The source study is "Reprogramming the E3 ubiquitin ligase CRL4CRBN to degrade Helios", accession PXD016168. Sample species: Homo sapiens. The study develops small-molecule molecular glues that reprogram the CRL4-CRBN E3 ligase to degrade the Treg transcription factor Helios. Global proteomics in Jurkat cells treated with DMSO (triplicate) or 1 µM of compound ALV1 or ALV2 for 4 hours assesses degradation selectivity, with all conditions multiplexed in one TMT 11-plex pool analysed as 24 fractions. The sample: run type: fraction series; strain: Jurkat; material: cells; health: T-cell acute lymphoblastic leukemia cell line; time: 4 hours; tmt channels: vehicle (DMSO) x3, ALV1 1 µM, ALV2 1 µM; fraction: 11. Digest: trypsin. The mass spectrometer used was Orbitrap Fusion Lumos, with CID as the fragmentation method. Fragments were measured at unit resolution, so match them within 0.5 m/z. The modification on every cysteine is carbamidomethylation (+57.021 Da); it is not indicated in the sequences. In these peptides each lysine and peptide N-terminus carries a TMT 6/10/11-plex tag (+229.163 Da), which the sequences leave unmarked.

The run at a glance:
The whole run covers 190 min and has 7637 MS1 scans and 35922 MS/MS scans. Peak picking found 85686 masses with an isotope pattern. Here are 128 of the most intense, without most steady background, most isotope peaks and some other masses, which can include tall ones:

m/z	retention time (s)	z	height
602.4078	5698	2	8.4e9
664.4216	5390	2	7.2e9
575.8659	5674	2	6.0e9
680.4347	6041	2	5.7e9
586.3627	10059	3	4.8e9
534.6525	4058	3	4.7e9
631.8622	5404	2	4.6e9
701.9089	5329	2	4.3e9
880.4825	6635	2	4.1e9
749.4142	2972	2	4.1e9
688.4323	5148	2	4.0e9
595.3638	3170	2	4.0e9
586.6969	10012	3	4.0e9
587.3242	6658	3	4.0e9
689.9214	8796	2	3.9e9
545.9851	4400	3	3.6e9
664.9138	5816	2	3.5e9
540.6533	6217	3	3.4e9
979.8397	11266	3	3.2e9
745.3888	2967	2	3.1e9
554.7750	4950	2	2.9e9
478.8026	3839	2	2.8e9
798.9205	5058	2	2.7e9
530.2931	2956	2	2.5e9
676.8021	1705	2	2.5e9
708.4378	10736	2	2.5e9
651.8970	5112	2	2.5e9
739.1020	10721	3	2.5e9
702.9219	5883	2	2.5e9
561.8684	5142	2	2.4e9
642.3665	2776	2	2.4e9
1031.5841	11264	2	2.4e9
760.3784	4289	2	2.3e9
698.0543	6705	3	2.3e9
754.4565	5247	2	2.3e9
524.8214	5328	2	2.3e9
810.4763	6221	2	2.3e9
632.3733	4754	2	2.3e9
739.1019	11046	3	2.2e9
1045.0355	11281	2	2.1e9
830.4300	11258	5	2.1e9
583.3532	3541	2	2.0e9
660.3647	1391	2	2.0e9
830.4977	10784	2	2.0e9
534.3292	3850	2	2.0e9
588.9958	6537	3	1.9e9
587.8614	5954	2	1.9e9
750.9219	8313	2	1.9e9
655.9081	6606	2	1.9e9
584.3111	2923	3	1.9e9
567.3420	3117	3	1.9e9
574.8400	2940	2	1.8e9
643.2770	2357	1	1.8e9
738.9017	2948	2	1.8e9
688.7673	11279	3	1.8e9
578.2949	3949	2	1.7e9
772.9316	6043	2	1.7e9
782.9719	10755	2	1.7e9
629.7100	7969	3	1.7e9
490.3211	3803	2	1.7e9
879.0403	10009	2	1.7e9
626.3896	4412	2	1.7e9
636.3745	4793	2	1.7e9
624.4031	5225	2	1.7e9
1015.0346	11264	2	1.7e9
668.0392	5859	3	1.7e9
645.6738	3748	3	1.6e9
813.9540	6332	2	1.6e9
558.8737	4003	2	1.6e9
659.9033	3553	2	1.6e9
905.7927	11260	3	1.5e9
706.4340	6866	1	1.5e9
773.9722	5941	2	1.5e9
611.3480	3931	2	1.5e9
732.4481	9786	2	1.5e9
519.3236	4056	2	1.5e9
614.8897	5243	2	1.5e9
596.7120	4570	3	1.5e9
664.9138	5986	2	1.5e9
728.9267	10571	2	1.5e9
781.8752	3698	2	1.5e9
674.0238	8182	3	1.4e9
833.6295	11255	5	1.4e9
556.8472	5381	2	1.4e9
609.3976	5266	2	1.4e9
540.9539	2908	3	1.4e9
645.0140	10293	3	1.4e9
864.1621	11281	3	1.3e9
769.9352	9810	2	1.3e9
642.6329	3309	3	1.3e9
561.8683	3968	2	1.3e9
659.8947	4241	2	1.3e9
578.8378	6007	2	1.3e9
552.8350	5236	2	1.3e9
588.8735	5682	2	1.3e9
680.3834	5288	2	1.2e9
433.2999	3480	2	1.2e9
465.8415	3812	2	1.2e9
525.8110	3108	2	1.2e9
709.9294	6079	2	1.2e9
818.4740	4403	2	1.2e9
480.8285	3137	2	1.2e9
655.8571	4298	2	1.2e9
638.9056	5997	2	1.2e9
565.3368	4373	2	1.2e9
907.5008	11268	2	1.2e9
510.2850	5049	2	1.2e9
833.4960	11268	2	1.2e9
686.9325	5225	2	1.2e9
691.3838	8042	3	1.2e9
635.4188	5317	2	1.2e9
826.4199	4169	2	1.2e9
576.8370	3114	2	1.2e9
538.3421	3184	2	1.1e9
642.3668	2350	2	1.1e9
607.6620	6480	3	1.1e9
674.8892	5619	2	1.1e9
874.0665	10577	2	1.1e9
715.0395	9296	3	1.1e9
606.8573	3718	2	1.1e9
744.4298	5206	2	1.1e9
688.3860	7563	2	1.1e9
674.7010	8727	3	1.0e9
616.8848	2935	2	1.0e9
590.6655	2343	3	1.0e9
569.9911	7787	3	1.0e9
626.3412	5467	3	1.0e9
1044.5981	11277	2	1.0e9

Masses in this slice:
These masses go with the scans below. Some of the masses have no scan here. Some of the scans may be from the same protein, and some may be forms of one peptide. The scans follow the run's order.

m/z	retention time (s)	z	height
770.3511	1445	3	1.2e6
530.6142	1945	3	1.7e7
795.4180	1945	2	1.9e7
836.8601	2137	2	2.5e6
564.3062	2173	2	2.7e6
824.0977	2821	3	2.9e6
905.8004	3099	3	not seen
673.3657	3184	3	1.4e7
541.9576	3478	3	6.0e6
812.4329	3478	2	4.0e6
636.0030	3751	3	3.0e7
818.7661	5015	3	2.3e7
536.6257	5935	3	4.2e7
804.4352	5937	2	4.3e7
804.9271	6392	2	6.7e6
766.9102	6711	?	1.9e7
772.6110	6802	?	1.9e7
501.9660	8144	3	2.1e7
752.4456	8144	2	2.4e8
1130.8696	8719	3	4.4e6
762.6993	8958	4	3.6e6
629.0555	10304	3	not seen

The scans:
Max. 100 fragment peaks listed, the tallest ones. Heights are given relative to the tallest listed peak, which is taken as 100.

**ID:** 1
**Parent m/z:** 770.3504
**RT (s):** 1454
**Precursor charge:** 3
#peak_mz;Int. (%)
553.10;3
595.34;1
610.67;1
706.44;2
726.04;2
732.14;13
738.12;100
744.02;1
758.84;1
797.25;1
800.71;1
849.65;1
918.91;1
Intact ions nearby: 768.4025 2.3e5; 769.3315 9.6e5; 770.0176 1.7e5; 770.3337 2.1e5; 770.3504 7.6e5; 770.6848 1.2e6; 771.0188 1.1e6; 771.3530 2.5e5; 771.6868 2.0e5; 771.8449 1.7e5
Putative peptide: SYDQS[Phospho]LSDSSSHSQDK
P(correct): 0.30
Other contenders: SYDQSLS[Phospho]DSSSHSQDK (prob. 0.25); SYDQSLSDSSS[Phospho]HSQDK (prob. 0.05); SYDQSLSDSS[Phospho]SHSQDK (prob. 0.05); none of these (prob. 0.35)
Protein: Protein AF-10 (MLLT10, P55197), if the peptide is right
Marked peaks for the leading candidate: y(8)++ 553.10; prec-H3PO4+++ 738.12

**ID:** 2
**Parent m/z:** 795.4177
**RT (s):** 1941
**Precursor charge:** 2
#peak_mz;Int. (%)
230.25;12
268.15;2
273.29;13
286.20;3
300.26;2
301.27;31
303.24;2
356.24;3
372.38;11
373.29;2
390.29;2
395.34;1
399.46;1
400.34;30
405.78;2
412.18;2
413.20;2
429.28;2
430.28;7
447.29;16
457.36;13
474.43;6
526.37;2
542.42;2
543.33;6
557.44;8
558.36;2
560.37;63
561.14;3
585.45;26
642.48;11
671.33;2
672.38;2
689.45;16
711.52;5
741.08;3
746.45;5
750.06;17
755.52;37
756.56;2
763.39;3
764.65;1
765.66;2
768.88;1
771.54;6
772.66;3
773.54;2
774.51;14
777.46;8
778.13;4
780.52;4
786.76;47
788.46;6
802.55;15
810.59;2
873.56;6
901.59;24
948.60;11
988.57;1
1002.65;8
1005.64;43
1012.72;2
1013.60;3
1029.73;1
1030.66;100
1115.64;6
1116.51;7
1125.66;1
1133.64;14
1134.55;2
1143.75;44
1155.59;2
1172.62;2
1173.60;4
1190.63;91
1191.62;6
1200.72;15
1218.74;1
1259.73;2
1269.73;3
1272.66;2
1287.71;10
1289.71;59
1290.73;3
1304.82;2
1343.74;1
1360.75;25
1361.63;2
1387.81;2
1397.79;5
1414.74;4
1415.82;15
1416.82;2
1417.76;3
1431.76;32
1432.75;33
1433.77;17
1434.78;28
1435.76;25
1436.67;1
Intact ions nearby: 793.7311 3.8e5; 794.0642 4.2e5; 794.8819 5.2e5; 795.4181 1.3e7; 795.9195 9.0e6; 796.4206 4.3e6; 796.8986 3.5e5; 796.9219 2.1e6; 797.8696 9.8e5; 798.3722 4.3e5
Putative peptide: AVGQGCVEIGSQR
P(correct): 0.99
Protein: Retinoblastoma-associated protein (RB1, P06400)
Marked peaks: y(2)+ 303.24; y(3)+ 390.29; y(4)+ 447.29; y(5)+ 560.37; y(6)+ 689.45; y(7)+ 788.46; y(8)+ 948.60; y(9)+ 1005.64; y(10)+ 1133.64; y(11)+ 1190.63; y(12)+ 1289.71; b(1)+ 301.27; b(2)+ 400.34; b(3)+ 457.36; b(4)+ 585.45; b(5)+ 642.48; b(6)+ 802.55; b(7)+ 901.59; b(8)+ 1030.66; b(9)+ 1143.75; b(10)+ 1200.72; b(11)+ 1287.71; b(12)+ 1415.82; y(2)-NH3+ 286.20; y(4)-NH3+ 430.28; y(5)-H2O+ 542.42; y(5)-NH3+ 543.33; y(7)-NH3+ 771.54; y(10)-H2O+ 1115.64; y(10)-NH3+ 1116.51; y(11)-NH3+ 1173.60; y(12)-NH3+ 1272.66; b(8)-NH3+ 1013.60; b(11)-H2O+ 1269.73; b(12)-H2O+ 1397.79; a(1)+ 273.29; a(2)+ 372.38; a(4)+ 557.44; a(6)+ 774.51; a(7)+ 873.56; a(8)+ 1002.65; prec-H2O++ 786.76; y(7)-NH3+ iso1 772.66; y(10)+ iso1 1134.55; y(11)+ iso1 1191.62; y(12)+ iso1 1290.73; b(12)+ iso1 1416.82

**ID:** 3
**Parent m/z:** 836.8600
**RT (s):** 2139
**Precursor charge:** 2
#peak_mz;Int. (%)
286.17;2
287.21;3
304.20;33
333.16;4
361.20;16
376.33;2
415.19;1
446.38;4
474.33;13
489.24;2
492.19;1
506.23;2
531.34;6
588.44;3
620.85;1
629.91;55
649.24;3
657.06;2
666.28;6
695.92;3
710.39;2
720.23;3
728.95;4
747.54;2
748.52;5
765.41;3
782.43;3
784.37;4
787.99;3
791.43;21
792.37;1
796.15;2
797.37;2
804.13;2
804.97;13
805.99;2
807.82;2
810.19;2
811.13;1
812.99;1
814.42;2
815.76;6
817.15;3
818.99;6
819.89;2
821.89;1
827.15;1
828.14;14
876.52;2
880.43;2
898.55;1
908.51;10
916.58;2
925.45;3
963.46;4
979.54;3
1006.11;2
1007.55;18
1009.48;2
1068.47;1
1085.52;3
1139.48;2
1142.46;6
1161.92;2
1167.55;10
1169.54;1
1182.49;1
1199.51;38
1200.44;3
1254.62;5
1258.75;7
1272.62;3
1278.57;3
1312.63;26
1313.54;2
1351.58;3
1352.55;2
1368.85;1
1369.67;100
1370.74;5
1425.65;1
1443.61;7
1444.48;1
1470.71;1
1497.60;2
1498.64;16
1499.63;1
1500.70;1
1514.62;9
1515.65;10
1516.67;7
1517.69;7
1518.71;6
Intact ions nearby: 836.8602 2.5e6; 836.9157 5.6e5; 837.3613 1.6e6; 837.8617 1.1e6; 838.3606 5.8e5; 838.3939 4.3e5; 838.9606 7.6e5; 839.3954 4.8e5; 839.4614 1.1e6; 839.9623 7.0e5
Putative peptide: MIGGCCVCSDER
P(correct): 0.99
Protein: Protein AF-10 (MLLT10, P55197)
Marked peaks: y(2)+ 304.20; y(4)+ 506.23; y(5)+ 666.28; y(6)+ 765.41; y(7)+ 925.45; y(8)+ 1085.52; y(9)+ 1142.46; y(10)+ 1199.51; y(11)+ 1312.63; b(1)+ 361.20; b(2)+ 474.33; b(3)+ 531.34; b(4)+ 588.44; b(5)+ 748.52; b(6)+ 908.51; b(7)+ 1007.55; b(8)+ 1167.55; b(9)+ 1254.62; b(10)+ 1369.67; b(11)+ 1498.64; y(2)-NH3+ 287.21; y(5)-NH3+ 649.24; b(10)-H2O+ 1351.58; a(2)+ 446.38; a(7)+ 979.54; prec-H2O++ 828.14; y(10)+ iso1 1200.44; y(11)+ iso1 1313.54; b(10)-H2O+ iso1 1352.55; b(10)+ iso1 1370.74; b(11)+ iso1 1499.63

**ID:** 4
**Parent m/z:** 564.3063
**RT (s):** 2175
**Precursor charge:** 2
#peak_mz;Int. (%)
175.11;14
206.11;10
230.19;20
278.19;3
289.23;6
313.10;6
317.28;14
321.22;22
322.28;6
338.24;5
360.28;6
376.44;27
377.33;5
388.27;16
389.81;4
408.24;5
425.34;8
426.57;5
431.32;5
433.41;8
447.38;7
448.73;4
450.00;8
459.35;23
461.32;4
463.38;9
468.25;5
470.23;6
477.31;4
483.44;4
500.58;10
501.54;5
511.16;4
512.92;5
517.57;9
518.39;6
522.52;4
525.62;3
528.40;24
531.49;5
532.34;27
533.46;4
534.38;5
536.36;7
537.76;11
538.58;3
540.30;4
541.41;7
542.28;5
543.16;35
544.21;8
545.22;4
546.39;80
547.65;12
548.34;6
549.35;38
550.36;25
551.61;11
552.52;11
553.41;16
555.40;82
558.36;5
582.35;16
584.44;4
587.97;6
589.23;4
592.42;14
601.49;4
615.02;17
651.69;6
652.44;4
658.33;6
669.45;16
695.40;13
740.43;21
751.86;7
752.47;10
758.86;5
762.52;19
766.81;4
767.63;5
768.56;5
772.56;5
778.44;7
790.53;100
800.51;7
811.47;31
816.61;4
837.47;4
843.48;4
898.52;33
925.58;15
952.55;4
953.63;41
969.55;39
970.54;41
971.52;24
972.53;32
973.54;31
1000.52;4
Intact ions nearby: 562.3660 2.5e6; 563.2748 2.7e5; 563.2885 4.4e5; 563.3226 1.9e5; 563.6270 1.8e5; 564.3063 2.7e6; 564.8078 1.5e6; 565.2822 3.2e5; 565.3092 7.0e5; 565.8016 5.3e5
Putative peptide: SAASPFYR
P(correct): 0.99
Protein: Glutamate--cysteine ligase catalytic subunit (GCLC, P48506)
Marked peaks: y(1)+ 175.11; y(2)+ 338.24; y(4)+ 582.35; y(5)+ 669.45; y(6)+ 740.43; y(7)+ 811.47; b(1)+ 317.28; b(2)+ 388.27; b(3)+ 459.35; b(4)+ 546.39; b(6)+ 790.53; b(7)+ 953.63; y(2)-NH3+ 321.22; y(3)-NH3+ 468.25; y(5)-NH3+ 652.44; b(4)-H2O+ 528.40; b(6)-H2O+ 772.56; a(1)+ 289.23; a(2)+ 360.28; a(3)+ 431.32; a(6)+ 762.52; a(7)+ 925.58; prec-H2O++ 555.40

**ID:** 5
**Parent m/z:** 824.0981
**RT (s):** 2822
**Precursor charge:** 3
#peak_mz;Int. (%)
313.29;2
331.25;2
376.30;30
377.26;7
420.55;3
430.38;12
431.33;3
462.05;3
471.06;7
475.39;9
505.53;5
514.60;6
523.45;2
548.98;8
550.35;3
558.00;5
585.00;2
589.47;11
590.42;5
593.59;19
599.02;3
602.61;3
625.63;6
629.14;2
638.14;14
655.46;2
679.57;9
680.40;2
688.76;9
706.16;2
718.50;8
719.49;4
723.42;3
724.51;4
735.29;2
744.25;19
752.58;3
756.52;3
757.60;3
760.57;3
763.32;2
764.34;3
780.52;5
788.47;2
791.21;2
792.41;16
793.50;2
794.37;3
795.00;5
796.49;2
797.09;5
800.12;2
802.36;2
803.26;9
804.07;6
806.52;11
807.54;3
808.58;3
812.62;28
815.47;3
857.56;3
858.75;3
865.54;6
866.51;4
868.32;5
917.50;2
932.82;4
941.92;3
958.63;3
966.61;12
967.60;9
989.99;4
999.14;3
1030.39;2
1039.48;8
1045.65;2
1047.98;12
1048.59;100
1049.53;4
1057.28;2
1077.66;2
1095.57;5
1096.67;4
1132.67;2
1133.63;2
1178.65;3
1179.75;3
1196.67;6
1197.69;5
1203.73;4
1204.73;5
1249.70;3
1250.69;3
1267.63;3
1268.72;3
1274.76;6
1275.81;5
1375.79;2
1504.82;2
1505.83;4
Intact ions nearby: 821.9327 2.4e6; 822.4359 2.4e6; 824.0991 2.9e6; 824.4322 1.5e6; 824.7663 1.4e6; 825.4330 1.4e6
Putative peptide: TVPGATTTSSAATETM[Oxidation]ENVK
P(correct): 0.99
Protein: Transcription initiation factor TFIID subunit 4 (TAF4, O00268)
Marked peaks: y(1)+ 376.30; y(2)+ 475.39; y(3)+ 589.47; y(4)+ 718.50; y(5)+ 865.54; y(6)+ 966.61; y(7)+ 1095.57; y(8)+ 1196.67; y(9)+ 1267.63; b(1)+ 331.25; b(2)+ 430.38; b(5)+ 655.46; b(6)+ 756.52; b(7)+ 857.56; b(8)+ 958.63; b(9)+ 1045.65; b(10)+ 1132.67; b(11)+ 1203.73; b(12)+ 1274.76; b(12)++ 638.14; b(13)+ 1375.79; b(13)++ 688.76; b(14)+ 1504.82; b(15)++ 803.26; b(19)++ 1047.98; y(8)-H2O+ 1178.65; y(9)-H2O+ 1249.70; y(9)-NH3+ 1250.69; b(11)-H2O++ 593.59; b(13)-H2O++ 679.57; b(19)-H2O++ or b(19)-NH3++ 1039.48; y(1)+ iso1 377.26; b(2)+ iso1 431.33; y(3)+ iso1 590.42; y(4)+ iso1 719.49; y(5)+ iso1 866.51; y(6)+ iso1 967.60; y(7)+ iso1 1096.67; y(8)+ iso1 1197.69; b(12)+ iso1 1275.81

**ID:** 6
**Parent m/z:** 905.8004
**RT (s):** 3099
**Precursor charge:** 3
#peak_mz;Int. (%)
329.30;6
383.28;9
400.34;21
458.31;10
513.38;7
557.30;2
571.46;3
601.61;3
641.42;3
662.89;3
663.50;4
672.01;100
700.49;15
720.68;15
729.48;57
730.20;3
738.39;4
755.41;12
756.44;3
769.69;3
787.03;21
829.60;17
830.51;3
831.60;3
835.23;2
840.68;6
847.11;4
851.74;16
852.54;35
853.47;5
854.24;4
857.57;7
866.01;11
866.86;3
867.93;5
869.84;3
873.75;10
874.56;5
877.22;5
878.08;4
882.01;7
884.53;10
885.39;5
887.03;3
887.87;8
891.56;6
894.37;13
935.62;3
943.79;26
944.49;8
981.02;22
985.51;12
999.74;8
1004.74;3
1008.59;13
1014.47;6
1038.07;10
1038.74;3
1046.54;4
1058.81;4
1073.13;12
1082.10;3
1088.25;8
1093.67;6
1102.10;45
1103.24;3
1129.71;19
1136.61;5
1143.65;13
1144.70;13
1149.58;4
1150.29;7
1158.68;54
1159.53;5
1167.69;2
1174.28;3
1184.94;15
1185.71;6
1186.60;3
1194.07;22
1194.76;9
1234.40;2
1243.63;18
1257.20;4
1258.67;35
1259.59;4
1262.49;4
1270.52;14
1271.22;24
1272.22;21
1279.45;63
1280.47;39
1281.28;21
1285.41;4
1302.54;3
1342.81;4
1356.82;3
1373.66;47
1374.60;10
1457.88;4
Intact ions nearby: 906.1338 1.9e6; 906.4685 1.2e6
Putative peptide: VELEENAEDDKTENQIPQR
P(correct): 0.99
Protein: Ankyrin repeat domain-containing protein 12 (ANKRD12, Q6UB98)
Marked peaks: y(3)+ 400.34; y(4)+ 513.38; y(5)+ 641.42; y(6)+ 755.41; y(7)+ 884.53; y(8)+ 985.51; y(9)+ 1342.81; y(9)++ 672.01; y(10)+ 1457.88; y(10)++ 729.48; y(11)++ 787.03; y(12)++ 851.74; y(13)++ 887.03; y(15)++ 1008.59; y(16)++ 1073.13; y(17)++ 1129.71; y(18)++ 1194.07; b(1)+ 329.30; b(2)+ 458.31; b(3)+ 571.46; b(4)+ 700.49; b(5)+ 829.60; b(8)+ 1143.65; b(9)+ 1258.67; b(10)+ 1373.66; b(11)++ 866.01; b(13)++ 981.02; b(14)++ 1038.07; b(15)++ 1102.10; b(16)++ 1158.68; b(18)++ 1271.22; y(3)-NH3+ 383.28; y(10)-H2O++ 720.68; y(6)+ iso1 756.44; b(5)+ iso1 830.51; y(7)+ iso1 885.39; b(9)+ iso1 1259.59; b(10)+ iso1 1374.60

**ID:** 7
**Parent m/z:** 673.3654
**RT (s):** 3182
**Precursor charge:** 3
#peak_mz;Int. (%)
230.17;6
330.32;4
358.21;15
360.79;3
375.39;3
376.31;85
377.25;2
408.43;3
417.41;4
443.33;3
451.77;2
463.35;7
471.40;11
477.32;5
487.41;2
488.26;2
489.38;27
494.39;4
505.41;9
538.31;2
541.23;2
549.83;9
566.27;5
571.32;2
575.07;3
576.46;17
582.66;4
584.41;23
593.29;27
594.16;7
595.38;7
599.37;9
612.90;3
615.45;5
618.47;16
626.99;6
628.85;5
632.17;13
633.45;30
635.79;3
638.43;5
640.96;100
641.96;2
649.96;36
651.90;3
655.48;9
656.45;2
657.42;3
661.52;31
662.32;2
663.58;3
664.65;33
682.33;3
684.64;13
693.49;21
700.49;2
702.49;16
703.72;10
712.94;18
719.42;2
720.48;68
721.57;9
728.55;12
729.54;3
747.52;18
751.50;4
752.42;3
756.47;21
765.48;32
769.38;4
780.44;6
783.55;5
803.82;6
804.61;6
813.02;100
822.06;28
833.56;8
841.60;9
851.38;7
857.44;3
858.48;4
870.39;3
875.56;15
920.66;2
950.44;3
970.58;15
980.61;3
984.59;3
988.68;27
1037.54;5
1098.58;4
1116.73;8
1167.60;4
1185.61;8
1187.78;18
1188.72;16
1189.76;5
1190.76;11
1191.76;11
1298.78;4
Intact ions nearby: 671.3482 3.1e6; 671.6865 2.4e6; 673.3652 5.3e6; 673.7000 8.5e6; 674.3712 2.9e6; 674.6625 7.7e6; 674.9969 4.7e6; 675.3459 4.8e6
Putative peptide: TYTSTSNNSISGSLK
P(correct): 0.99
Protein: Protein AF-10 (MLLT10, P55197)
Marked peaks: y(1)+ 376.31; y(2)+ 489.38; y(3)+ 576.46; y(4)+ 633.45; y(5)+ 720.48; y(5)++ 360.79; y(6)+ 833.56; y(7)+ 920.66; y(10)++ 618.47; b(2)+ 494.39; b(3)+ 595.38; b(4)+ 682.33; b(5)+ 783.55; b(6)+ 870.39; b(7)+ 984.59; b(8)+ 1098.58; b(8)++ 549.83; b(9)+ 1185.61; b(9)++ 593.29; b(10)+ 1298.78; b(10)++ 649.96; b(11)++ 693.49; b(13)++ 765.48; b(14)++ 822.06; y(1)-H2O+ 358.21; y(2)-H2O+ 471.40; y(4)-H2O+ 615.45; y(5)-H2O+ 702.49; b(9)-H2O+ 1167.60; b(9)-H2O++ 584.41; b(10)-H2O++ 640.96; b(11)-H2O++ 684.64; b(13)-H2O++ 756.47; b(14)-H2O++ 813.02; y(1)+ iso1 377.25; y(5)+ iso1 721.57

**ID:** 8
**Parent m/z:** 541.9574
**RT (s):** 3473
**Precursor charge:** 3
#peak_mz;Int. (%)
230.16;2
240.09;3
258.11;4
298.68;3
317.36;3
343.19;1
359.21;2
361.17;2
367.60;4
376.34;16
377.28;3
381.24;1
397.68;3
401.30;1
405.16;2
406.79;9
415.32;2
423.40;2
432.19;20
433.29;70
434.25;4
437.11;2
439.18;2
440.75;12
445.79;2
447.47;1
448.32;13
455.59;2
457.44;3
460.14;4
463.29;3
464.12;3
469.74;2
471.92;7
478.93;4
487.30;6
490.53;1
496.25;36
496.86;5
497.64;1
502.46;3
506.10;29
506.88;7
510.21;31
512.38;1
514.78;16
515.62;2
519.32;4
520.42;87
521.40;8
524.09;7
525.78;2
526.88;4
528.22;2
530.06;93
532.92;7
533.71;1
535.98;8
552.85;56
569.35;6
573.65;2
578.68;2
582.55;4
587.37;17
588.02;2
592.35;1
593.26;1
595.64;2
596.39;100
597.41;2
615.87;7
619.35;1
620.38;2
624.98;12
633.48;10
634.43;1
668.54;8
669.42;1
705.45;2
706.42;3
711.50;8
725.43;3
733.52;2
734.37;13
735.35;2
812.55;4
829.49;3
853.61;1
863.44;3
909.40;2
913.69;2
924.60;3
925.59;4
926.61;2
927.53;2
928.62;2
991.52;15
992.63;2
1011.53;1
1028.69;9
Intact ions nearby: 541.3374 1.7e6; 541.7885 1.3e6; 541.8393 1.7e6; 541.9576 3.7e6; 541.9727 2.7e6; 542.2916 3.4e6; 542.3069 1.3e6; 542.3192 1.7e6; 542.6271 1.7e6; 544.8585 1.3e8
Putative peptide: NGWM[Oxidation]EQISGK
P(correct): 0.99
Protein: Heterochromatin protein 1-binding protein 3 (HP1BP3, Q5SSJ5)
Marked peaks: y(1)+ 376.34; y(2)+ 433.29; y(3)+ 520.42; y(4)+ 633.48; y(7)++ 519.32; b(3)+ 587.37; b(4)+ 734.37; b(5)+ 863.44; b(5)++ 432.19; b(6)+ 991.52; b(6)++ 496.25; b(7)++ 552.85; b(8)++ 596.39; b(9)++ 624.98; y(3)-H2O+ 502.46; b(3)-H2O+ 569.35; prec-H2O+++ 535.98; y(1)+ iso1 377.28; y(2)+ iso1 434.25; y(3)+ iso1 521.40; y(4)+ iso1 634.43; b(4)+ iso1 735.35; b(6)+ iso1 992.63

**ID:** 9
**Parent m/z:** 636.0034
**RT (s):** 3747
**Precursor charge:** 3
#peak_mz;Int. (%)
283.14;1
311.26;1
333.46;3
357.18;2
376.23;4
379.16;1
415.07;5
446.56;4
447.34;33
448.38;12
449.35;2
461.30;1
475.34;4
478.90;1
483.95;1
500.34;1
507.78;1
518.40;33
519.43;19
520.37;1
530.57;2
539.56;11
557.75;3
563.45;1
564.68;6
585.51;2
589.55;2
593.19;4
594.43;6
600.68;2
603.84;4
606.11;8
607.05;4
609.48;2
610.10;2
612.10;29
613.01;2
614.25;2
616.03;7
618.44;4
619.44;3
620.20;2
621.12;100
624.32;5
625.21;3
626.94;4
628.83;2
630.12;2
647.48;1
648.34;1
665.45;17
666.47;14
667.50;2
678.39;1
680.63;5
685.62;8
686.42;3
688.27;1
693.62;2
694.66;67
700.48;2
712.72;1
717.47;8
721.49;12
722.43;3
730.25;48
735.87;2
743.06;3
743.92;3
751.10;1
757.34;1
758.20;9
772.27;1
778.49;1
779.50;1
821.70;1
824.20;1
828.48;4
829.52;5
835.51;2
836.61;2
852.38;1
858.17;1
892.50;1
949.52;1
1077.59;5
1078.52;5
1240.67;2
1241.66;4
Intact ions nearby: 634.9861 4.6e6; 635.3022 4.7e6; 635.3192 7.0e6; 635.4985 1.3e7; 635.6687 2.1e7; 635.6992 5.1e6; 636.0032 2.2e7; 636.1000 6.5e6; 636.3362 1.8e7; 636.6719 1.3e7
Putative peptide: unknown

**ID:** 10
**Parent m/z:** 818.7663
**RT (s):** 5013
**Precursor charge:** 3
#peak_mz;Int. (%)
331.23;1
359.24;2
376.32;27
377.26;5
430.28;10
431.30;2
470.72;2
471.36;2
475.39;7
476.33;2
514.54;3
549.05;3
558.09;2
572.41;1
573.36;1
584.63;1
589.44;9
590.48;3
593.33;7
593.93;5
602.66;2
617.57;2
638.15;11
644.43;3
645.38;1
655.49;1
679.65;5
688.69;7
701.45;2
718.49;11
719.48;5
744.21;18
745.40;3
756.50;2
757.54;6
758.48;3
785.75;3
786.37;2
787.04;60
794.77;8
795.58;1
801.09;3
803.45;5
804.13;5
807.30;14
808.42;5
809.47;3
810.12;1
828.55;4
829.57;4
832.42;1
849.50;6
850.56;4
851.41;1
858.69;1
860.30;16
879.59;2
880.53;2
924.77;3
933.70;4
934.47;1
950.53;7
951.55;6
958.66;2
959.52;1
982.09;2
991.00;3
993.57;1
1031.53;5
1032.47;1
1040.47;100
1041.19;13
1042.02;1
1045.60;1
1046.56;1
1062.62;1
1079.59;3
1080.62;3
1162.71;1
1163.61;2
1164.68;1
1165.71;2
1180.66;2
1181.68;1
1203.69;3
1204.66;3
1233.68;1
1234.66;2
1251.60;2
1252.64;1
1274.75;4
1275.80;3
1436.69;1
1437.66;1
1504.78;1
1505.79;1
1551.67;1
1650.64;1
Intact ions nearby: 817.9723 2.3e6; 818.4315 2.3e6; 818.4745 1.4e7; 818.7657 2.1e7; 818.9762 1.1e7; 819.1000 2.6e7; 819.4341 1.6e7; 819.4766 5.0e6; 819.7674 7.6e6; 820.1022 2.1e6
Relative to scan 5, the neutral mass is about 16.00 Da lighter. The peaks in common include that scan's b(12)+, b(12)++, b(14)+, b(15)++, y(1)+, y(2)+, y(3)+ and y(4)+. Shifted by that mass, divided by the ion's charge: scan 5's b(19)++ to 1040.47, y(5)+ to 849.50, y(6)+ to 950.53, y(7)+ to 1079.59, y(8)+ to 1180.66.
Putative peptide: TVPGATTTSSAATETMENVK
P(correct): 0.99
Protein: Transcription initiation factor TFIID subunit 4 (TAF4, O00268)
Marked peaks: y(1)+ 376.32; y(2)+ 475.39; y(3)+ 589.44; y(4)+ 718.49; y(5)+ 849.50; y(6)+ 950.53; y(7)+ 1079.59; y(8)+ 1180.66; b(2)+ 430.28; b(8)+ 958.66; b(11)+ 1203.69; b(12)+ 1274.75; b(12)++ 638.15; b(14)+ 1504.78; b(15)++ 803.45; b(19)++ 1040.47; y(9)-NH3+ 1234.66; b(11)-H2O++ 593.33; b(14)-H2O++ 744.21; b(16)-H2O++ 860.30; a(7)+ 829.57; y(1)+ iso1 377.26; b(2)+ iso1 431.30; y(2)+ iso1 476.33; y(3)+ iso1 590.48; y(4)+ iso1 719.48; y(5)+ iso1 850.56; y(6)+ iso1 951.55; b(8)+ iso1 959.52; y(7)+ iso1 1080.62; y(8)+ iso1 1181.68; b(12)+ iso1 1275.80; b(14)+ iso1 1505.79

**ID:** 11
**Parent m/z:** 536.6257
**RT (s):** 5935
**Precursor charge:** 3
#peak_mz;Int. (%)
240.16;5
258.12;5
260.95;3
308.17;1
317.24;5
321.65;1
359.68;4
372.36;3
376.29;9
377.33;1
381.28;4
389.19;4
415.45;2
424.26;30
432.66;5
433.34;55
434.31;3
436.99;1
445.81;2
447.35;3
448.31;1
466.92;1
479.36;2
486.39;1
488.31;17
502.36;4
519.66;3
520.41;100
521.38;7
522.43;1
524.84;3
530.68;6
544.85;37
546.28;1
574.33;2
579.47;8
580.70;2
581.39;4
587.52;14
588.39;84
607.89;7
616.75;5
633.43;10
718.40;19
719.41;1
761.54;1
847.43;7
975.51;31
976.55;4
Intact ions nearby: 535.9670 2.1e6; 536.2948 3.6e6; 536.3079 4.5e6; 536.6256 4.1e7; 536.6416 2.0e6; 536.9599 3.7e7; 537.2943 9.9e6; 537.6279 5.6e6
Compared with scan 8, the neutral mass is about 16.00 Da lighter. Recurring here: that scan's b(3)+, y(1)+, y(2)+, y(3)+ and y(4)+. Moved by the same mass, divided by the ion's charge: scan 8's b(4)+ to 718.40, b(5)+ to 847.43, b(5)++ to 424.26, b(6)+ to 975.51, b(6)++ to 488.31.
Putative peptide: NGWMEQISGK
P(correct): 0.99
Protein: Heterochromatin protein 1-binding protein 3 (HP1BP3, Q5SSJ5)
Marked peaks: y(1)+ 376.29; y(2)+ 433.34; y(3)+ 520.41; y(3)++ 260.95; y(4)+ 633.43; y(4)++ 317.24; y(5)+ 761.54; y(5)++ 381.28; b(3)+ 587.52; b(4)+ 718.40; b(5)+ 847.43; b(5)++ 424.26; b(6)+ 975.51; b(6)++ 488.31; b(7)++ 544.85; b(8)++ 588.39; b(9)++ 616.75; y(5)-H2O++ 372.36; b(8)-H2O++ 579.47; b(9)-H2O++ 607.89; prec-H2O+++ 530.68; y(1)+ iso1 377.33; y(2)+ iso1 434.31; y(3)+ iso1 521.38; b(4)+ iso1 719.41; b(6)+ iso1 976.55

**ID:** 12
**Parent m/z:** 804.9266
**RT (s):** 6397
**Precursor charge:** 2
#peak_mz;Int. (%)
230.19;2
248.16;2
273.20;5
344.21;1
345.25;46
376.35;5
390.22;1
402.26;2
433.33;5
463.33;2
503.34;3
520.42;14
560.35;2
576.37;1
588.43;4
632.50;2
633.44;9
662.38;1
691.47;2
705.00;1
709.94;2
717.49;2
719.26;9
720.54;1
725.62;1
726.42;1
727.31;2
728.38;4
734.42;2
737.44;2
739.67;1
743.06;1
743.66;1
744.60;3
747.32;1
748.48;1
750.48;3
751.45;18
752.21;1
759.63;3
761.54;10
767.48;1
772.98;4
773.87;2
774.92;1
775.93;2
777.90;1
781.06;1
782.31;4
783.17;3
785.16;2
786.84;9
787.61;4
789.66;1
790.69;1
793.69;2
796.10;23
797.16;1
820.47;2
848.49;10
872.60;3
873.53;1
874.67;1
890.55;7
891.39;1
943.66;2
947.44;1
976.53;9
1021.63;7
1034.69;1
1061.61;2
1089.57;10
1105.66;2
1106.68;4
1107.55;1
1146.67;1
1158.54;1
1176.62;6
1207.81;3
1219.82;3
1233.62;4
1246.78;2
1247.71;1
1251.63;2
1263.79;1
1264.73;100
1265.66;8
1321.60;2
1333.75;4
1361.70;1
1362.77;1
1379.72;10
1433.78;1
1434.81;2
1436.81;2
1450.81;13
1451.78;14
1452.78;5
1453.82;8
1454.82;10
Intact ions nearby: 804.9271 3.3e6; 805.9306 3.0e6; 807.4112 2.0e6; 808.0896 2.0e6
Compared with scan 11, this peptide measures about 0.98 Da heavier. Recurring here: scan 11's y(1)+, y(2)+, y(3)+, y(4)+ and y(5)+.
Putative peptide: N[Deamidated]GWMEQISGK
P(correct): 0.98
Protein: Heterochromatin protein 1-binding protein 3 (HP1BP3, Q5SSJ5)
Marked peaks: y(1)+ 376.35; y(2)+ 433.33; y(3)+ 520.42; y(4)+ 633.44; y(5)+ 761.54; y(6)+ 890.55; y(7)+ 1021.63; y(8)+ 1207.81; y(9)+ 1264.73; b(1)+ 345.25; b(2)+ 402.26; b(3)+ 588.43; b(4)+ 719.26; b(5)+ 848.49; b(6)+ 976.53; b(7)+ 1089.57; b(8)+ 1176.62; b(9)+ 1233.62; y(3)-NH3+ 503.34; y(5)-NH3+ 744.60; y(6)-H2O+ 872.60; y(9)-H2O+ 1246.78; a(3)+ 560.35; prec-H2O++ 796.10; y(6)+ iso1 891.39; y(9)+ iso1 1265.66

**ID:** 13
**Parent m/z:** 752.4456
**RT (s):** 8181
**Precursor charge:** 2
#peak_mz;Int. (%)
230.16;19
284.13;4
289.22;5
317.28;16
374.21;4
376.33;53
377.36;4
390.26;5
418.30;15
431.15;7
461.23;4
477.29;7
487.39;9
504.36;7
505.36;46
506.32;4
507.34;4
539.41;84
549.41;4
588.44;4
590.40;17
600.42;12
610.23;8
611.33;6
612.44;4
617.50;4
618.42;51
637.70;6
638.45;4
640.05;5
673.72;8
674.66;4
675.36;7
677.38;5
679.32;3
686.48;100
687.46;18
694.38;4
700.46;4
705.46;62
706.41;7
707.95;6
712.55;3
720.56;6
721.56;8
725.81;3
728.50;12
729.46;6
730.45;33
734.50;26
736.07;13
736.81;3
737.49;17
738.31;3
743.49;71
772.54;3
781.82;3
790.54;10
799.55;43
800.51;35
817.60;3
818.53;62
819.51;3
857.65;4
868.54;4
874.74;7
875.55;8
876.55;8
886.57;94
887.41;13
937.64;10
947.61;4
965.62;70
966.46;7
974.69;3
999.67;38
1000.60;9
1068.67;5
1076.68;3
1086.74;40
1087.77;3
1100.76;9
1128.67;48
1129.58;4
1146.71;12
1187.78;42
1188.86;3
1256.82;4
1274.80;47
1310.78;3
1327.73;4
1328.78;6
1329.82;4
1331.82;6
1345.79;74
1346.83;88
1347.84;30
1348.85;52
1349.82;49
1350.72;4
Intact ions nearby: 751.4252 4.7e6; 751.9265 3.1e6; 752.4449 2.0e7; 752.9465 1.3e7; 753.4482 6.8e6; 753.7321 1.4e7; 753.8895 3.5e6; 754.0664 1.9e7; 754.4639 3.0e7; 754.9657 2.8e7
Putative peptide: STSLSLFYK
P(correct): 0.99
Protein: Retinoblastoma-associated protein (RB1, P06400)
Marked peaks: y(1)+ 376.33; y(2)+ 539.41; y(3)+ 686.48; y(4)+ 799.55; y(5)+ 886.57; y(6)+ 999.67; y(7)+ 1086.74; y(8)+ 1187.78; b(1)+ 317.28; b(2)+ 418.30; b(3)+ 505.36; b(4)+ 618.42; b(5)+ 705.46; b(6)+ 818.53; b(7)+ 965.62; b(8)+ 1128.67; y(5)-H2O+ 868.54; y(7)-H2O+ 1068.67; b(3)-H2O+ 487.39; b(4)-H2O+ 600.42; b(7)-H2O+ 947.61; a(1)+ 289.22; a(2)+ 390.26; a(3)+ 477.29; a(4)+ 590.40; a(6)+ 790.54; a(7)+ 937.64; a(8)+ 1100.76; prec-H2O++ 743.49; y(1)+ iso1 377.36; b(3)+ iso1 506.32; b(5)+ iso1 706.41; b(6)+ iso1 819.51; y(5)+ iso1 887.41; b(7)+ iso1 966.46; y(6)+ iso1 1000.60; y(7)+ iso1 1087.77; b(8)+ iso1 1129.58; y(8)+ iso1 1188.86

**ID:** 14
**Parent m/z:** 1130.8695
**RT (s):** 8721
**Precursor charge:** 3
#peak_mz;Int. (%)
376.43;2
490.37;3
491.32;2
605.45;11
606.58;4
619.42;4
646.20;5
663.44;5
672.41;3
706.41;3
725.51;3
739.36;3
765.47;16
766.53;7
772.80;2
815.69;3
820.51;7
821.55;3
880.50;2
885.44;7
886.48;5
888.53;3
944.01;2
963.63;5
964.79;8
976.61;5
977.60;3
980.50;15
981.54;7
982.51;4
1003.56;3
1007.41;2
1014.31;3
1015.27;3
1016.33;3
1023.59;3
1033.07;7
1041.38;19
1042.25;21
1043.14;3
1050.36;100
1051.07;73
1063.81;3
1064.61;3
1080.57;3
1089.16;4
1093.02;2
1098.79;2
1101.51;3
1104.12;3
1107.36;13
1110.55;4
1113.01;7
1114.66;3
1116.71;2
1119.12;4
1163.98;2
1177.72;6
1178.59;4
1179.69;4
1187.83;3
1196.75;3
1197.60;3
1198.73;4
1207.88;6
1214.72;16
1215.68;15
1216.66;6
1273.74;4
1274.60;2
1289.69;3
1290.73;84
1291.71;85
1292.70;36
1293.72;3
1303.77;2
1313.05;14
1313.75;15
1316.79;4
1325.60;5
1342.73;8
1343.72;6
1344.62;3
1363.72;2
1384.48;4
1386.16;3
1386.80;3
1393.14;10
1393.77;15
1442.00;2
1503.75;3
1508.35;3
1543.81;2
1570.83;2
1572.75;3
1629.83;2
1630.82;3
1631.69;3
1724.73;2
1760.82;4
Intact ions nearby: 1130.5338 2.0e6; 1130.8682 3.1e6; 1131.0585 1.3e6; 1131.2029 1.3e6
Putative peptide: DFICPNSN[Deamidated]IPDQESSLQSFCNSENK selected as M+1
P(correct): 0.35
Other contenders: DFICPN[Deamidated]SNIPDQESSLQSFCNSENK selected as M+1 (prob. 0.25); DFICPNSNIPDQESSLQSFCN[Deamidated]SENK selected as M+1 (prob. 0.15); DFICPNSNIPDQESSLQSFCNSENK selected as M+2 (prob. 0.05); none of these (prob. 0.20)
Protein: Ankyrin repeat domain-containing protein 12 (ANKRD12, Q6UB98)
Marked peaks for the leading candidate: y(1)+ 376.43; y(2)+ 490.37; y(3)+ 619.42; y(4)+ 706.41; y(5)+ 820.51; y(6)+ 980.50; y(8)+ 1214.72; y(9)+ 1342.73; y(12)+ 1629.83; y(14)++ 944.01; y(16)++ 1050.36; y(21)++ 1313.05; y(22)++ 1393.14; b(3)+ 605.45; b(4)+ 765.47; b(6)+ 976.61; b(9)+ 1291.71; b(11)+ 1503.75; b(13)+ 1760.82; b(22)++ 1386.16; y(7)-NH3+ 1110.55; y(16)-H2O++ or y(16)-NH3++ 1041.38; b(3)+ iso1 606.58; b(4)+ iso1 766.53; y(5)+ iso1 821.55; b(6)+ iso1 977.60; y(6)+ iso1 981.54; y(8)+ iso1 1215.68; b(9)+ iso1 1292.70; y(9)+ iso1 1343.72

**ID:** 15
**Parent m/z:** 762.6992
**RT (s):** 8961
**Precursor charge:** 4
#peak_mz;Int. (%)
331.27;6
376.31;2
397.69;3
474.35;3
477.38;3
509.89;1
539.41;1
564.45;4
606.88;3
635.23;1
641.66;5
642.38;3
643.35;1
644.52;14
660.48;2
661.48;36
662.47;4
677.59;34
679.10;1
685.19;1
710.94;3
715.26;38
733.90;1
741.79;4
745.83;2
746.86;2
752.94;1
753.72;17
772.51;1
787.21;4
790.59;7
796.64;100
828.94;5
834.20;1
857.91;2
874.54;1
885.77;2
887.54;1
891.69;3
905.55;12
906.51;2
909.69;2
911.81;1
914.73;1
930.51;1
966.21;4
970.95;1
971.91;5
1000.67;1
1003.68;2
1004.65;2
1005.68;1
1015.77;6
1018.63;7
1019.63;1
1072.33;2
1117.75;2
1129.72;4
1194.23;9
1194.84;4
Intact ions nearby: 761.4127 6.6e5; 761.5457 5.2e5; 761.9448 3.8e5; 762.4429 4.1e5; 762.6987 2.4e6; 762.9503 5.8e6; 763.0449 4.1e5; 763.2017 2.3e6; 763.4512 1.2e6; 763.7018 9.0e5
Putative peptide: VPRPDGKPDNLGLLVLDEPSTK
P(correct): 0.99
Protein: Intraflagellar transport protein 46 homolog (IFT46, Q9NQC8)
Marked peaks: y(1)+ 376.31; y(2)+ 477.38; y(4)+ 661.48; y(5)+ 790.59; y(6)+ 905.55; y(7)+ 1018.63; b(9)++ 710.94; b(14)++ 966.21; b(15)++ 1015.77; b(15)+++ 677.59; b(16)++ 1072.33; b(16)+++ 715.26; b(17)++ 1129.72; b(17)+++ 753.72; b(18)++ 1194.23; b(18)+++ 796.64; y(6)+ iso1 906.51; y(7)+ iso1 1019.63

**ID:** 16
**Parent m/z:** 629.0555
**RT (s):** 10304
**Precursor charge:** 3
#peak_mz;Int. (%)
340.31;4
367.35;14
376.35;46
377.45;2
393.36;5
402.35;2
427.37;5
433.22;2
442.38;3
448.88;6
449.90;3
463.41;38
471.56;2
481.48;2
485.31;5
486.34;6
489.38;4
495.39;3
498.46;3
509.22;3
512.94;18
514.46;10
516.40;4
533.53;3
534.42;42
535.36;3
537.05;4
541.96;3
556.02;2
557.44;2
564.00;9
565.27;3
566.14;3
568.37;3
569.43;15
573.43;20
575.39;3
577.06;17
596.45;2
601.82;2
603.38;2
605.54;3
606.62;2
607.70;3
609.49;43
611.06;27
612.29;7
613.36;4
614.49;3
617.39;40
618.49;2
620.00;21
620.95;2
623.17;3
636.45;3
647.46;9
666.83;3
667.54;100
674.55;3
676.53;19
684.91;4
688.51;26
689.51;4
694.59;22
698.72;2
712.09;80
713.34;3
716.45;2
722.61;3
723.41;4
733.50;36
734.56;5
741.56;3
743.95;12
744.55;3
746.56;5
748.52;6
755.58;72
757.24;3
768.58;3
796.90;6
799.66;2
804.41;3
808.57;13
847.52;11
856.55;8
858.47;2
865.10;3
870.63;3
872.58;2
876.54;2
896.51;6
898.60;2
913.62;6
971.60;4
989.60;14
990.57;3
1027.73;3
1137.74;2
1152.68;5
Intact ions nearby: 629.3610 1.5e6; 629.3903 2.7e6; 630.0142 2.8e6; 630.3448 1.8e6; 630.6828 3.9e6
Putative peptide: NTPLLGQALTIASK
P(correct): 0.60
Other contenders: NTPLLGAQLTIASK (prob. 0.20); NTPLLQGALTIASK (prob. 0.15)
Protein: Centromere protein N (CENPN, Q96H22), if the peptide is right
Marked peaks for the leading candidate: y(1)+ 376.35; y(2)+ 463.41; y(3)+ 534.42; y(4)+ 647.46; y(5)+ 748.52; b(5)+ 768.58; b(8)++ 512.94; b(9)+ 1137.74; b(9)++ 569.43; b(10)++ 620.00; b(11)++ 676.53; b(12)++ 712.09; b(13)++ 755.58; b(6)-NH3+ 808.57; b(10)-H2O++ 611.06; b(11)-H2O++ 667.54; a(3)+ 514.46; y(1)+ iso1 377.45; y(3)+ iso1 535.36

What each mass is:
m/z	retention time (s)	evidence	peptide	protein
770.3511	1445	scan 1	SYDQS[Phospho]LSDSSSHSQDK (only a guess)	MLLT10, if the peptide is right
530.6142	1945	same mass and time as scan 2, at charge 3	AVGQGCVEIGSQR	RB1
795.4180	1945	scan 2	AVGQGCVEIGSQR	RB1
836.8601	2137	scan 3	MIGGCCVCSDER	MLLT10
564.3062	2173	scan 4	SAASPFYR	GCLC
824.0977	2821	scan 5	TVPGATTTSSAATETM[Oxidation]ENVK	TAF4
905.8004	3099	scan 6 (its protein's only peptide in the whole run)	VELEENAEDDKTENQIPQR	ANKRD12 (rests on one peptide)
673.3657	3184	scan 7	TYTSTSNNSISGSLK	MLLT10
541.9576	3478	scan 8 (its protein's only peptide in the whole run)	NGWM[Oxidation]EQISGK	HP1BP3 (rests on one peptide)
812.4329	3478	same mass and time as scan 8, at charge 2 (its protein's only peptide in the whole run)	NGWM[Oxidation]EQISGK	HP1BP3 (rests on one peptide)
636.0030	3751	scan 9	not assigned	-
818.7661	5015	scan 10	TVPGATTTSSAATETMENVK	TAF4
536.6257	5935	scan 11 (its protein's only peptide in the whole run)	NGWMEQISGK	HP1BP3 (rests on one peptide)
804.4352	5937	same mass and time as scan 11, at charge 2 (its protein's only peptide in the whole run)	NGWMEQISGK	HP1BP3 (rests on one peptide)
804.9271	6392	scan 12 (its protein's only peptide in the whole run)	N[Deamidated]GWMEQISGK	HP1BP3 (rests on one peptide)
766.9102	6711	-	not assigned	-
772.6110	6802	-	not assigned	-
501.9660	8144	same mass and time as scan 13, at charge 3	STSLSLFYK	RB1
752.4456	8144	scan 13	STSLSLFYK	RB1
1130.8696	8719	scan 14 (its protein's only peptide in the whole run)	DFICPNSN[Deamidated]IPDQESSLQSFCNSENK selected as M+1 (uncertain)	ANKRD12 (rests on one peptide)
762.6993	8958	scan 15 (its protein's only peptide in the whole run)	VPRPDGKPDNLGLLVLDEPSTK	IFT46 (rests on one peptide)
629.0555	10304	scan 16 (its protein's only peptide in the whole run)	NTPLLGQALTIASK (uncertain)	CENPN, if the peptide is right (rests on one peptide)

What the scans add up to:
- Scans 2 and 13: 2 peptides of Retinoblastoma-associated protein (RB1, P06400). These scans cover residues 433-445 and 644-652 of its 928 residues.
- Scans 3 and 7: 2 peptides of Protein AF-10 (MLLT10, P55197). These scans cover residues 21-32 and 266-280 of its 1068 residues. Scan 1 may belong here too.
- Scans 6 and 14: 2 peptides of Ankyrin repeat domain-containing protein 12 (ANKRD12, Q6UB98). These scans cover residues 1433-1457 and 1716-1734 of its 2062 residues.